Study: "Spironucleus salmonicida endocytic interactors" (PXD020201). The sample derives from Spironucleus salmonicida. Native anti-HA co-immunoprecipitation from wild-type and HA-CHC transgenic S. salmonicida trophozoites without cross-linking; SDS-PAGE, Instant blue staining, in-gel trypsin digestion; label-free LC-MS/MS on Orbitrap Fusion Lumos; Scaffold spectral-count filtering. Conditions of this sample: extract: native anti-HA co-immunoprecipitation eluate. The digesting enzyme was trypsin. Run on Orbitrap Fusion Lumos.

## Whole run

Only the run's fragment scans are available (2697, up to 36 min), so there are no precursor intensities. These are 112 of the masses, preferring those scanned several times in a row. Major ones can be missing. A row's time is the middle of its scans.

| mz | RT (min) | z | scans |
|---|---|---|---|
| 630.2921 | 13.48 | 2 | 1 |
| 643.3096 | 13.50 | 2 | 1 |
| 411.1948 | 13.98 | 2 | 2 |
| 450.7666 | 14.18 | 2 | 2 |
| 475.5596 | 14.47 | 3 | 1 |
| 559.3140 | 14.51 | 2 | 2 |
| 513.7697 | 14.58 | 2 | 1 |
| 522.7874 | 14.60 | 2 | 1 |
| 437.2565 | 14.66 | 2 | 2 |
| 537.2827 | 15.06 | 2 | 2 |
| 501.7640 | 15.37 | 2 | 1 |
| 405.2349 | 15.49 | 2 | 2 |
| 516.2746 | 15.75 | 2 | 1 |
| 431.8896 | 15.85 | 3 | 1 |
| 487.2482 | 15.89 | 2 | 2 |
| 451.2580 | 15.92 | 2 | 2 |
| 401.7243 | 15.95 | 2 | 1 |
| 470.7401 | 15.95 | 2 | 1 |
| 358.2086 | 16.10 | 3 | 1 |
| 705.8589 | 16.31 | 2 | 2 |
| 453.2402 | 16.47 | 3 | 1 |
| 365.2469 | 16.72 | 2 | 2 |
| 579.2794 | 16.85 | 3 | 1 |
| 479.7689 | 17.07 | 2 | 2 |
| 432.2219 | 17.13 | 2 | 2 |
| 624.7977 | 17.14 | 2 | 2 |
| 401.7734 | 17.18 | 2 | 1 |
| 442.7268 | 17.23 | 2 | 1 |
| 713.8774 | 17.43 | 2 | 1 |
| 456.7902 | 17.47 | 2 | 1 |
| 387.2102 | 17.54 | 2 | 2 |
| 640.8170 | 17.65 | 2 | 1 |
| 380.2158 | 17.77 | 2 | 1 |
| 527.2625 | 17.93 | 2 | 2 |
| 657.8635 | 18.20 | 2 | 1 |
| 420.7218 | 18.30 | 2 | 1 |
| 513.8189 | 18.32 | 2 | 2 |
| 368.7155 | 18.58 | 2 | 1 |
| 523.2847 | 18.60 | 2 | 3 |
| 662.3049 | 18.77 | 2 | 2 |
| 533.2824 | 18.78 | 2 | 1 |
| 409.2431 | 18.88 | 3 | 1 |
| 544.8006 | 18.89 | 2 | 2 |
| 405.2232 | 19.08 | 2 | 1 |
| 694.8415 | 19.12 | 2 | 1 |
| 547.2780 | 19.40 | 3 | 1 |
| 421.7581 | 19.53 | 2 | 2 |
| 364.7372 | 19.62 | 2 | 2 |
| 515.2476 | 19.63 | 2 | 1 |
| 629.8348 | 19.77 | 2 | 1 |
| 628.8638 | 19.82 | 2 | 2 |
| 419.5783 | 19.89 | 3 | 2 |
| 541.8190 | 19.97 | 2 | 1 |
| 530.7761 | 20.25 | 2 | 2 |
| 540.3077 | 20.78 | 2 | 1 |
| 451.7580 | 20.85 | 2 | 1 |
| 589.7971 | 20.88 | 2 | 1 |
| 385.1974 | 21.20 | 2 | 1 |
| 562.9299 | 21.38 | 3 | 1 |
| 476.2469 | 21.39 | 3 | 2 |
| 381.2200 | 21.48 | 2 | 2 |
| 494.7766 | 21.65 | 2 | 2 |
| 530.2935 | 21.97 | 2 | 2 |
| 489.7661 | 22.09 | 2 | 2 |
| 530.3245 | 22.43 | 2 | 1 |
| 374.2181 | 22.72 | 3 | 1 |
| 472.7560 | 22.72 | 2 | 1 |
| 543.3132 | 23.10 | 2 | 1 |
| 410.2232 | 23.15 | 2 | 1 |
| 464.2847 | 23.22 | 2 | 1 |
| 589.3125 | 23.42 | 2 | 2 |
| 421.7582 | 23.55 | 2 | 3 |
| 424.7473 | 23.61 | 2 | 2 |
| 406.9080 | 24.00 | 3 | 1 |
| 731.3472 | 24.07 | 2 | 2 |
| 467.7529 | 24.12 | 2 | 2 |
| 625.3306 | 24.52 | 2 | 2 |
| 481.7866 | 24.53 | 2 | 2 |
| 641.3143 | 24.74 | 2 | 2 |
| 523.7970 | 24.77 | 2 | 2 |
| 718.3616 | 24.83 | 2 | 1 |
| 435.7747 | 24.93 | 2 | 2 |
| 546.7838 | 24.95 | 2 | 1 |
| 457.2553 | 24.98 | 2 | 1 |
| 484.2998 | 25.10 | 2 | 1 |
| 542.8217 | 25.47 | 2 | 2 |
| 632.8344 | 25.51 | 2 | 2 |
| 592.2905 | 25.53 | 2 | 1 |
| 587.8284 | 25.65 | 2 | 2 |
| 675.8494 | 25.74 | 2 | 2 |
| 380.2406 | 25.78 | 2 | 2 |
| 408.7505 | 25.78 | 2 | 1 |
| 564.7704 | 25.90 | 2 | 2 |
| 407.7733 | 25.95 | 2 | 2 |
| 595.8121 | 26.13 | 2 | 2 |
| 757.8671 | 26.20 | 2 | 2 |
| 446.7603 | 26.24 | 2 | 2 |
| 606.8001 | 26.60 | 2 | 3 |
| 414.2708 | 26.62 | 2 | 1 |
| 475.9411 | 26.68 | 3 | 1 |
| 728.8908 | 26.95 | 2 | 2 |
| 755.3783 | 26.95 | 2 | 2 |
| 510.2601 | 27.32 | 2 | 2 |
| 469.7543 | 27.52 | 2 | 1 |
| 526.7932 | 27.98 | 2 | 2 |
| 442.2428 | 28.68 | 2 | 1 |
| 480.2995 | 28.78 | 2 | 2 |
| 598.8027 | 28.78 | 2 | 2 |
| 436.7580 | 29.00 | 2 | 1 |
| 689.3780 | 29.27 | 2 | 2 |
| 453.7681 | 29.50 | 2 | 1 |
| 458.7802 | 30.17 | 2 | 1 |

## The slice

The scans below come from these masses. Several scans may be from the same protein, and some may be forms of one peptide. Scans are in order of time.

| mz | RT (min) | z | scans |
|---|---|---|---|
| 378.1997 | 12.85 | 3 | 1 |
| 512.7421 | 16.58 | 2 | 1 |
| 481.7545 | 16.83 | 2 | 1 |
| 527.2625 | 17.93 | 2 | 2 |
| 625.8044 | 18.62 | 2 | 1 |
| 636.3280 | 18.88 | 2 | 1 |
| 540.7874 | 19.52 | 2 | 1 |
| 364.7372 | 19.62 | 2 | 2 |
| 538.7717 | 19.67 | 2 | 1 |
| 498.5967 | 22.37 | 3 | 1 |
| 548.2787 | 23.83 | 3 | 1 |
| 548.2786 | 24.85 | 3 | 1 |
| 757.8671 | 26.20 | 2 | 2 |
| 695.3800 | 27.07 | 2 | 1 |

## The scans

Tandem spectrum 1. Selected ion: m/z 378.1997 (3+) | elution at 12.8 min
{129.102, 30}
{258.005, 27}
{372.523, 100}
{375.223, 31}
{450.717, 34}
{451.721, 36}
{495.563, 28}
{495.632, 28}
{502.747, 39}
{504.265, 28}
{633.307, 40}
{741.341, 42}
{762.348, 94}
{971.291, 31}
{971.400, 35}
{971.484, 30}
Peak labels:
m/z 375.223: y3+
m/z 504.265: y4+
m/z 633.307: y5+
m/z 762.348: y6+
m/z 502.747: y8++
m/z 129.102: y1-H2O+
m/z 741.341: b6-NH3+
m/z 372.523: p-NH3+++
Rank 1: KNKEEEVEK
Confidence: near certain, 99%
From: Clathrin heavy chain (SS50377_14164, V6LQ88)

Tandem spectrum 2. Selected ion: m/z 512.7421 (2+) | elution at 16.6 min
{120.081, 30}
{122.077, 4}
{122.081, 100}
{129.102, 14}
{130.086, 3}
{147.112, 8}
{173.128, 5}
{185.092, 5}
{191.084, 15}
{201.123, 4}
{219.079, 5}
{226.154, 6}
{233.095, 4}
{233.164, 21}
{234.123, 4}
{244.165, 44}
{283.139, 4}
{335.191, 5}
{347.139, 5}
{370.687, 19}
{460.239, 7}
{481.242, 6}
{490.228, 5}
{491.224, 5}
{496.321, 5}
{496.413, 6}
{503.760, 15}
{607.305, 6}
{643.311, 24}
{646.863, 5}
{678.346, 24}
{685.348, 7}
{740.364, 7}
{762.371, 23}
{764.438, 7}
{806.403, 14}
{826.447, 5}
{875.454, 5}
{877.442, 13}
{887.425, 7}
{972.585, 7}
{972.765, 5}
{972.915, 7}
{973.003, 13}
Peak labels:
m/z 147.112: y1+
m/z 244.165: y2+
m/z 460.239: y4+
m/z 607.305: y5+
m/z 678.346: y6+
m/z 806.403: y7+
m/z 877.442: y8+
m/z 219.079: b2+
m/z 347.139: b3+
m/z 129.102: y1-H2O+
m/z 130.086: y1-NH3+
m/z 226.154: y2-H2O+
m/z 283.139: b3-CH4SO+
m/z 191.084: a2+
m/z 120.081: immonium F
Rank 1: M(+15.99)AQAFSEPK
Confidence: near certain, 99%
From: Kinase, SCY1 (SS50377_17229, V6LEZ7)

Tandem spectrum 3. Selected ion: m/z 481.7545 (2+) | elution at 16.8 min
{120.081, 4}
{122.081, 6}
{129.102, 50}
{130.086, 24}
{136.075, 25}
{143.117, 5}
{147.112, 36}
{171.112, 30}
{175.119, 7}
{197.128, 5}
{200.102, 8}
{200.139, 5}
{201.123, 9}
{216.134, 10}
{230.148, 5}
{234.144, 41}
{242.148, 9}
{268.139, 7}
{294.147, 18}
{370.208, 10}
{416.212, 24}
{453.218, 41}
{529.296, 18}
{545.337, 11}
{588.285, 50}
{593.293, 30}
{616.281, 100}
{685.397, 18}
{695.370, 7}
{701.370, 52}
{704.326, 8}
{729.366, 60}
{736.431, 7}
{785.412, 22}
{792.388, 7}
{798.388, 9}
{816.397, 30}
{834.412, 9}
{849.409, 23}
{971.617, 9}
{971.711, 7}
Peak labels:
m/z 147.112: y1+
m/z 294.147: y2+
m/z 593.293: y5+
m/z 792.388: y7+
m/z 849.409: y8+
m/z 171.112: b2+
m/z 242.148: b3+
m/z 370.208: b4+
m/z 129.102: y1-H2O+
m/z 130.086: y1-NH3+
m/z 230.148: y2-CH4SO+
m/z 416.212: y4-CH4SO+
m/z 529.296: y5-CH4SO+
m/z 704.326: y6-NH3+
m/z 785.412: y8-CH4SO+
m/z 143.117: a2+
Rank 1: LGAQIGEM(+15.99)K
Confidence: near certain, 99%
From: Kinase, SCY1 (SS50377_17229, V6LEZ7)

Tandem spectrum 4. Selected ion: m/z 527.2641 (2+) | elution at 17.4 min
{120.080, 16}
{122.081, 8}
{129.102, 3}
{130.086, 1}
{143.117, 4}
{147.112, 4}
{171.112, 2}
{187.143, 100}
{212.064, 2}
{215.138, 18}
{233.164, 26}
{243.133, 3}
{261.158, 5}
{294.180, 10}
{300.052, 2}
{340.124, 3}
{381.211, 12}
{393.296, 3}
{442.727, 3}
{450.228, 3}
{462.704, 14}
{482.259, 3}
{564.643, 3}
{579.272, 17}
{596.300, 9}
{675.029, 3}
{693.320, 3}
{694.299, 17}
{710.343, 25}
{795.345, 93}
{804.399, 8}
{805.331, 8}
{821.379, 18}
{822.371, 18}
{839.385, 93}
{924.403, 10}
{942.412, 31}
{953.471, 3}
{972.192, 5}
Peak labels:
m/z 147.112: y1+
m/z 294.180: y2+
m/z 381.211: y3+
m/z 482.259: y4+
m/z 596.300: y5+
m/z 710.343: y6+
m/z 839.385: y7+
m/z 215.138: b2+
m/z 129.102: y1-H2O+
m/z 130.086: y1-NH3+
m/z 579.272: y5-NH3+
m/z 693.320: y6-NH3+
m/z 821.379: y7-H2O+
m/z 187.143: a2+
m/z 243.133: internal LE
m/z 120.080: immonium F
Rank 1: TLENNTSFK
Confidence: near certain, 99%
From: Calponin homology domain-containing protein (SS50377_13691, V6LZN1)

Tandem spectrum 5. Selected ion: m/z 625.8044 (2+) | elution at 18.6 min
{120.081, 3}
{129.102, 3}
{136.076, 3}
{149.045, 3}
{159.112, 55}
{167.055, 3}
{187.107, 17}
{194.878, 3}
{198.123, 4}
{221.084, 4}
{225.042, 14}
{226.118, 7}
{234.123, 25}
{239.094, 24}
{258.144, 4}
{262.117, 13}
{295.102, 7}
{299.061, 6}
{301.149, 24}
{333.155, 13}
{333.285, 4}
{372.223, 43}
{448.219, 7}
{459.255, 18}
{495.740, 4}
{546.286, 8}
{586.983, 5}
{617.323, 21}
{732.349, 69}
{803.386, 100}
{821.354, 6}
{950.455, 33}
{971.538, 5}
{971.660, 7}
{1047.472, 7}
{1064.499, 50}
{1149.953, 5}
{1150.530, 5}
Peak labels:
m/z 372.223: y3+
m/z 459.255: y4+
m/z 546.286: y5+
m/z 617.323: y6+
m/z 732.349: y7+
m/z 803.386: y8+
m/z 950.455: y9+
m/z 1064.499: y10+
m/z 187.107: b2+
m/z 301.149: b3+
m/z 448.219: b4+
m/z 129.102: y1-H2O+
m/z 258.144: y2-NH3+
m/z 1047.472: y10-NH3+
m/z 159.112: a2+
m/z 198.123: internal PQ-CO
m/z 226.118: internal PQ
m/z 234.123: internal NF-CO
m/z 262.117: internal NF
m/z 333.155: internal NFA
m/z 120.081: immonium F
Rank 1: SVNFADASSPQK
Confidence: near certain, 99%
From: Kinase, SCY1 (SS50377_17229, V6LEZ7)

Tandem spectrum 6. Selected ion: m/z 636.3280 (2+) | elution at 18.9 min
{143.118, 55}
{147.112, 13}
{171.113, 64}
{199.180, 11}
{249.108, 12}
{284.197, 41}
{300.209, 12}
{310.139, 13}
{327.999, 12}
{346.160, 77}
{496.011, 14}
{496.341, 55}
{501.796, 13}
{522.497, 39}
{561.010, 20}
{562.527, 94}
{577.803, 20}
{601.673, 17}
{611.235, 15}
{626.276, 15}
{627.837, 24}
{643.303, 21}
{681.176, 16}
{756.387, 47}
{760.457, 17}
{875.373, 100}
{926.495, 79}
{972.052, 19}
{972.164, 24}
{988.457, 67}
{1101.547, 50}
Peak labels:
m/z 249.108: y2+
m/z 346.160: y3+
m/z 875.373: y8+
m/z 988.457: y9+
m/z 1101.547: y10+
m/z 171.113: b2+
m/z 284.197: b3+
m/z 926.495: b9+
m/z 143.118: a2+
Rank 1: AVIIDKDGNPTE
Confidence: very likely, 90%
From: Uncharacterized protein (SS50377_15573, V6LLE5)

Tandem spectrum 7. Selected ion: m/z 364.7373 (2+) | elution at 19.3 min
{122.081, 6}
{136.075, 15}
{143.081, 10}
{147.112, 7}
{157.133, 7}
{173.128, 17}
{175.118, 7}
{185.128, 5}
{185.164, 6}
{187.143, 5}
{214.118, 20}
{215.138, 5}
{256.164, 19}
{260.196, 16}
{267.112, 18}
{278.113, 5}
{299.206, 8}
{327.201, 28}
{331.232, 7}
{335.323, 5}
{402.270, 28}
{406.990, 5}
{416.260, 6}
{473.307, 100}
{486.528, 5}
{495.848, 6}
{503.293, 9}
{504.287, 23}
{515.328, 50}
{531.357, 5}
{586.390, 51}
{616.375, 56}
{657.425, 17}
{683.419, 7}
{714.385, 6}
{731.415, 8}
Peak labels:
m/z 147.112: y1+
m/z 260.196: y2+
m/z 331.232: y3+
m/z 402.270: y4+
m/z 473.307: y5+
m/z 586.390: y6+
m/z 657.425: y7+
m/z 143.081: b2+
m/z 256.164: b3+
m/z 327.201: b4+
m/z 299.206: a4+
m/z 157.133: internal AI-CO
m/z 185.128: internal AI
m/z 214.118: internal AAA
Rank 1: AAIAAAIK
Confidence: near certain, 99%
From: Translation elongation factor 1-beta (SS50377_11568, V6LUC8)

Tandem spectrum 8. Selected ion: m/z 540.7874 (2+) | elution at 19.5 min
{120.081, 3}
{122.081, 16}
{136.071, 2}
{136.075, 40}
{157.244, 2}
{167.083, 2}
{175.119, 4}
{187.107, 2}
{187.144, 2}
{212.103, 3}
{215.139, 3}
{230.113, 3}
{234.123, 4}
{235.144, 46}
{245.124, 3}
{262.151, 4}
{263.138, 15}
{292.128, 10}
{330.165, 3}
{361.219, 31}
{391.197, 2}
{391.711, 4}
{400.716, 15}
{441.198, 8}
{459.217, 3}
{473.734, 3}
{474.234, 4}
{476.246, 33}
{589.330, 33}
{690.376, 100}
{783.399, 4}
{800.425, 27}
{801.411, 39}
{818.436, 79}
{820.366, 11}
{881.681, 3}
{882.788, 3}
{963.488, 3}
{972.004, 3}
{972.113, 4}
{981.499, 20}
Peak labels:
m/z 175.119: y1+
m/z 262.151: y2+
m/z 361.219: y3+
m/z 476.246: y4+
m/z 589.330: y5+
m/z 690.376: y6+
m/z 818.436: y7+
m/z 981.499: y8+
m/z 263.138: b2+
m/z 391.197: b3+
m/z 459.217: y4-NH3+
m/z 230.113: y4-NH3++
m/z 800.425: y7-H2O+
m/z 400.716: y7-H2O++
m/z 963.488: y8-H2O+
m/z 474.234: b4-H2O+
m/z 801.411: b7-H2O+
m/z 235.144: a2+
m/z 187.107: internal VS
m/z 187.144: internal TI-CO
m/z 215.139: internal TI
m/z 292.128: internal YQ
m/z 330.165: internal TID
m/z 136.075: immonium Y
Rank 1: VYQTIDVSR
Confidence: near certain, 99%
From: Calponin homology domain-containing protein (SS50377_13691, V6LZN1)

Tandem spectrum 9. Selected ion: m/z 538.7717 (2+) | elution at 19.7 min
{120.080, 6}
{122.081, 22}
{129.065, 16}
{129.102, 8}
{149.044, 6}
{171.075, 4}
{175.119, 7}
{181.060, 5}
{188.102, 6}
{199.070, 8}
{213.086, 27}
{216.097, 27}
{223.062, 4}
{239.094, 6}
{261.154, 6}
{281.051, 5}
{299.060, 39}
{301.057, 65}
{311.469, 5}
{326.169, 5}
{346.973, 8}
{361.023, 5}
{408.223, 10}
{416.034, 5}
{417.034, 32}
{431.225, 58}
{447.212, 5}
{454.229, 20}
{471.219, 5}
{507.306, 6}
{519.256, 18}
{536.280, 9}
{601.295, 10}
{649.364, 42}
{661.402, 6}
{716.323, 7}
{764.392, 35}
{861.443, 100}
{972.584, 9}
Peak labels:
m/z 261.154: y2+
m/z 408.223: y3+
m/z 536.280: y4+
m/z 649.364: y5+
m/z 764.392: y6+
m/z 861.443: y7+
m/z 431.225: y7++
m/z 216.097: b2+
m/z 129.102: y1-H2O+
m/z 519.256: y4-NH3+
m/z 199.070: b2-NH3+
m/z 188.102: a2+
m/z 213.086: internal PD
m/z 326.169: internal PDI
m/z 454.229: internal PDIQ
m/z 601.295: internal PDIQF
m/z 120.080: immonium F
Rank 1: TNPDIQFNK
Confidence: near certain, 99%
From: Uncharacterized protein (SS50377_15573, V6LLE5)

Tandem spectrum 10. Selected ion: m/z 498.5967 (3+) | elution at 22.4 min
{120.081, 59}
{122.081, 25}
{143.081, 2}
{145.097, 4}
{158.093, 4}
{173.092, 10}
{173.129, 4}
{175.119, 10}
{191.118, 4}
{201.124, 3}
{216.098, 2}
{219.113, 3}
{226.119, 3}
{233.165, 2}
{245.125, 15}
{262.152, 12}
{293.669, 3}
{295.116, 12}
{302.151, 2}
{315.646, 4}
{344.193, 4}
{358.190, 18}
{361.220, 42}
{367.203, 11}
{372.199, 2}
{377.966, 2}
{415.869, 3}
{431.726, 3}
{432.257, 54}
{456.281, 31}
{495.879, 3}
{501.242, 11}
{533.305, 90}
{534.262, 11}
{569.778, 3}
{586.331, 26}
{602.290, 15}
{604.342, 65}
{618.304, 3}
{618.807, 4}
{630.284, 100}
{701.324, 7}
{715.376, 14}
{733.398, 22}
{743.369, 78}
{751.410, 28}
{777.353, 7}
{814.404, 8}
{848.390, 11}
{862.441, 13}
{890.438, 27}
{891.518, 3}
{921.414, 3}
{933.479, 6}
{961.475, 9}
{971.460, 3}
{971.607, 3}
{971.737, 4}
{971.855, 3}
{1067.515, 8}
Peak labels:
m/z 175.119: y1+
m/z 262.152: y2+
m/z 361.220: y3+
m/z 432.257: y4+
m/z 533.305: y5+
m/z 604.342: y6+
m/z 751.410: y7+
m/z 216.098: b2+
m/z 372.199: b3+
m/z 501.242: b4+
m/z 630.284: b5+
m/z 315.646: b5++
m/z 743.369: b6+
m/z 890.438: b7+
m/z 961.475: b8+
m/z 158.093: y1-NH3+
m/z 245.125: y2-NH3+
m/z 344.193: y3-NH3+
m/z 586.331: y6-H2O+
m/z 293.669: y6-H2O++
m/z 733.398: y7-H2O+
m/z 367.203: y7-H2O++
m/z 602.290: a5+
m/z 715.376: a6+
m/z 862.441: a7+
m/z 933.479: a8+
m/z 145.097: internal AT-CO
m/z 173.092: internal AT
m/z 191.118: internal FA-CO
m/z 219.113: internal FA
m/z 120.081: immonium F
Rank 1: SQREEIFATAVSR
Confidence: near certain, 99%
From: Clathrin heavy chain (SS50377_14164, V6LQ88)

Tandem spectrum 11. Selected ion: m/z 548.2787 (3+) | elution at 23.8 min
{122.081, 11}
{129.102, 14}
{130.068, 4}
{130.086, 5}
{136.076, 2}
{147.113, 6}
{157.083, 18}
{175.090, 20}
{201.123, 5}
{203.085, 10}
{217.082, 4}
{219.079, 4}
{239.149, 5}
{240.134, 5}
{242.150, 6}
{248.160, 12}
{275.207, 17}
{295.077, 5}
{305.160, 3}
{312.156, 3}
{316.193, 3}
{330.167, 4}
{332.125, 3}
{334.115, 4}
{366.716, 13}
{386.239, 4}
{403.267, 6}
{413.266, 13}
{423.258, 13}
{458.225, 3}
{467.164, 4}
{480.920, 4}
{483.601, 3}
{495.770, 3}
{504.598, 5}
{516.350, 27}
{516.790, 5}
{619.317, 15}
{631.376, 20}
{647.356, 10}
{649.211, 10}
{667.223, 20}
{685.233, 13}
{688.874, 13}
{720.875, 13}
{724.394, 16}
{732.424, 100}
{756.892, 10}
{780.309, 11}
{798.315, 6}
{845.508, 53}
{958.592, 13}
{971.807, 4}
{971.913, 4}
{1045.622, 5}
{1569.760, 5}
Peak labels:
m/z 147.113: y1+
m/z 275.207: y2+
m/z 403.267: y3+
m/z 516.350: y4+
m/z 631.376: y5+
m/z 316.193: y5++
m/z 732.424: y6+
m/z 366.716: y6++
m/z 845.508: y7+
m/z 423.258: y7++
m/z 958.592: y8+
m/z 1045.622: y9+
m/z 647.356: y11++
m/z 720.875: y12++
m/z 480.920: y12+++
m/z 504.598: y13+++
m/z 203.085: b2+
m/z 685.233: b6+
m/z 798.315: b7+
m/z 129.102: y1-H2O+
m/z 130.086: y1-NH3+
m/z 386.239: y3-NH3+
m/z 688.874: y12-CH4SO++
m/z 667.223: b6-H2O+
m/z 780.309: b7-H2O+
m/z 175.090: a2+
m/z 201.123: internal SI
m/z 217.082: internal TD
m/z 219.079: internal AM(+15.99)
m/z 242.150: internal LQ
m/z 295.077: internal M(+15.99)M(+15.99)
m/z 312.156: internal ITD-H2O
m/z 330.167: internal ITD
m/z 458.225: internal TDLQ
m/z 467.164: internal AM(+15.99)M(+15.99)T
Rank 1: MAM(+15.99)M(+15.99)TSIITDLQKK
Confidence: very likely, 95%
From: Clathrin heavy chain (SS50377_14164, V6LQ88)

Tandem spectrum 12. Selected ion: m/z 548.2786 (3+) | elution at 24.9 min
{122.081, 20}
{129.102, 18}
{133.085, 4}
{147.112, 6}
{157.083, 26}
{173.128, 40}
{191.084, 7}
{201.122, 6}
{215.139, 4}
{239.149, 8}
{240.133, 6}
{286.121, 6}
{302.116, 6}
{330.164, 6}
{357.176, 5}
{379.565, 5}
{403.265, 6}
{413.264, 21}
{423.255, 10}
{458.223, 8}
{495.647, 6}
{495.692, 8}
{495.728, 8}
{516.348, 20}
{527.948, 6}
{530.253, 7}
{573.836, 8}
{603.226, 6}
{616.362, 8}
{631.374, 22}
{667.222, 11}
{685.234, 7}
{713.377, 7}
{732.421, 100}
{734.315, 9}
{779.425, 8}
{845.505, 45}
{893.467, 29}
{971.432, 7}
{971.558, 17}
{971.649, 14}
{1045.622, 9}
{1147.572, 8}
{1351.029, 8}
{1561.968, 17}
Peak labels:
m/z 147.112: y1+
m/z 403.265: y3+
m/z 516.348: y4+
m/z 631.374: y5+
m/z 732.421: y6+
m/z 845.505: y7+
m/z 423.255: y7++
m/z 1045.622: y9+
m/z 573.836: y10++
m/z 685.234: b6+
m/z 129.102: y1-H2O+
m/z 286.121: b3-CH4SO+
m/z 667.222: b6-H2O+
m/z 734.315: b7-CH4SO+
m/z 330.164: internal ITD
m/z 357.176: internal DLQ
m/z 458.223: internal TDLQ
Rank 1: MAM(+15.99)M(+15.99)TSIITDLQKK
Confidence: long shot, 35%
Not ruled out: M(+15.99)AM(+15.99)MTSIITDLQKK (long shot, 35%); M(+15.99)AMM(+15.99)TSIITDLQKK (long shot, 30%)
The site of the modification is ambiguous.
From: Clathrin heavy chain (SS50377_14164, V6LQ88)

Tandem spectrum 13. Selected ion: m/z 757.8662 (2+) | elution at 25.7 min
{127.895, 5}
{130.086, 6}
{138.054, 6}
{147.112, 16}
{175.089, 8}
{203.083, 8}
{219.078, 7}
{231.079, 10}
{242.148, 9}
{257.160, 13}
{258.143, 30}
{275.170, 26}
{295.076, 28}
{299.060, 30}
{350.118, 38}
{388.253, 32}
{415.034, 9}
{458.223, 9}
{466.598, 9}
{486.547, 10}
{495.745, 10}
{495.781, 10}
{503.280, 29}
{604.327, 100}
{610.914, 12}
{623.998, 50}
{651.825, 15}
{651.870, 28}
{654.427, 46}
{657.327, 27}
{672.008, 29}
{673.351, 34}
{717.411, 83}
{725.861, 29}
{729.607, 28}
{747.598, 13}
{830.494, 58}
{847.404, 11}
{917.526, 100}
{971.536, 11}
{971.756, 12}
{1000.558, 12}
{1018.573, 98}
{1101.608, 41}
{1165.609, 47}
Against scan 11, this peptide measures about 128.10 Da lighter. Recurring here: scan 11's b2+ and y1+. Shifted by that mass: scan 11's y3+ to 275.170 (y2+ here), y4+ to 388.253 (y3+ here), y5+ to 503.280 (y4+ here), y6+ to 604.327 (y5+ here), y7+ to 717.411 (y6+ here).
Peak labels:
m/z 147.112: y1+
m/z 275.170: y2+
m/z 388.253: y3+
m/z 503.280: y4+
m/z 604.327: y5+
m/z 717.411: y6+
m/z 830.494: y7+
m/z 917.526: y8+
m/z 1018.573: y9+
m/z 1165.609: y10+
m/z 203.083: b2+
m/z 350.118: b3+
m/z 130.086: y1-NH3+
m/z 257.160: y2-H2O+
m/z 258.143: y2-NH3+
m/z 1000.558: y9-H2O+
m/z 1101.608: y10-CH4SO+
m/z 847.404: b8-CH4SO+
m/z 175.089: a2+
m/z 725.861: p-CH4SO++
m/z 219.078: internal AM(+15.99)
m/z 242.148: internal LQ
m/z 295.076: internal M(+15.99)M(+15.99)
m/z 458.223: internal TDLQ
Rank 1: MAM(+15.99)M(+15.99)TSIITDLQK
Confidence: toss-up, 55%
Not ruled out: M(+15.99)AMM(+15.99)TSIITDLQK (toss-up, 40%)
The site of the modification is ambiguous.
From: Clathrin heavy chain (SS50377_14164, V6LQ88)

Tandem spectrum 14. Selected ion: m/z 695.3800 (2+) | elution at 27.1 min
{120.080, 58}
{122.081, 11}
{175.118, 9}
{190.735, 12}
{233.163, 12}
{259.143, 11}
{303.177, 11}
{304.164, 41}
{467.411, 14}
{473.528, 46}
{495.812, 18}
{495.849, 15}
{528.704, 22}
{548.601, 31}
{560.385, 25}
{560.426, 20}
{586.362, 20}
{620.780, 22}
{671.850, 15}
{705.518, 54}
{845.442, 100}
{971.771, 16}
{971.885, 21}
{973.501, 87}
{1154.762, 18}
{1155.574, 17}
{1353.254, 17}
Peak labels:
m/z 175.118: y1+
m/z 303.177: y2+
m/z 586.362: y5+
m/z 845.442: y8+
m/z 973.501: y9+
m/z 304.164: b3+
m/z 120.080: immonium F
Rank 1: GVFLQGSDGIIQR
Confidence: near certain, 99%
From: Uncharacterized protein (SS50377_10711, V6M6I5)

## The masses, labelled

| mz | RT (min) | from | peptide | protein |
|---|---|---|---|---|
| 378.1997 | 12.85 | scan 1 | KNKEEEVEK | Clathrin heavy chain (V6LQ88) |
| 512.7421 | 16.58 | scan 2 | M(+15.99)AQAFSEPK | Kinase, SCY1 (V6LEZ7) |
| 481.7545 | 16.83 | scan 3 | LGAQIGEM(+15.99)K | Kinase, SCY1 (V6LEZ7) |
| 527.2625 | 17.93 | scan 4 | TLENNTSFK | Calponin homology domain-containing protein (V6LZN1) |
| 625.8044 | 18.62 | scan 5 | SVNFADASSPQK | Kinase, SCY1 (V6LEZ7) |
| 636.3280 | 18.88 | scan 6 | AVIIDKDGNPTE | Uncharacterized protein (V6LLE5) |
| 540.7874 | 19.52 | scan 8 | VYQTIDVSR | Calponin homology domain-containing protein (V6LZN1) |
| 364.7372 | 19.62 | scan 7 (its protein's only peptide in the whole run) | AAIAAAIK | Translation elongation factor 1-beta (V6LUC8) (rests on one peptide) |
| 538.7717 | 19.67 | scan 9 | TNPDIQFNK | Uncharacterized protein (V6LLE5) |
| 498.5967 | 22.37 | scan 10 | SQREEIFATAVSR | Clathrin heavy chain (V6LQ88) |
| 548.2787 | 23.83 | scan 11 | MAM(+15.99)M(+15.99)TSIITDLQKK | Clathrin heavy chain (V6LQ88) |
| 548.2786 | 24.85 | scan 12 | MAM(+15.99)M(+15.99)TSIITDLQKK (site uncertain) | Clathrin heavy chain (V6LQ88) |
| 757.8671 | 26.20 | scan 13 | MAM(+15.99)M(+15.99)TSIITDLQK (site uncertain) | Clathrin heavy chain (V6LQ88) |
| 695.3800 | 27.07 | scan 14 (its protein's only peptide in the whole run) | GVFLQGSDGIIQR | Uncharacterized protein (V6M6I5) (rests on one peptide) |

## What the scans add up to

- Scans 1, 10, 11, 12 and 13: 4 peptides of Clathrin heavy chain (SS50377_14164, V6LQ88). These scans cover residues 1776-1788 and 1819-1840 of its 1865 residues.
- Scans 2, 3 and 5: 3 peptides of Kinase, SCY1 (SS50377_17229, V6LEZ7). These scans cover residues 235-246, 575-583 and 586-594 of its 779 residues.
- Scans 4 and 8: 2 peptides of Calponin homology domain-containing protein (SS50377_13691, V6LZN1). These scans cover residues 55-63 and 142-150 of its 824 residues.
- Scans 6 and 9: 2 peptides of Uncharacterized protein (SS50377_15573, V6LLE5). These scans cover residues 869-877 and 1328-1339 of its 1339 residues.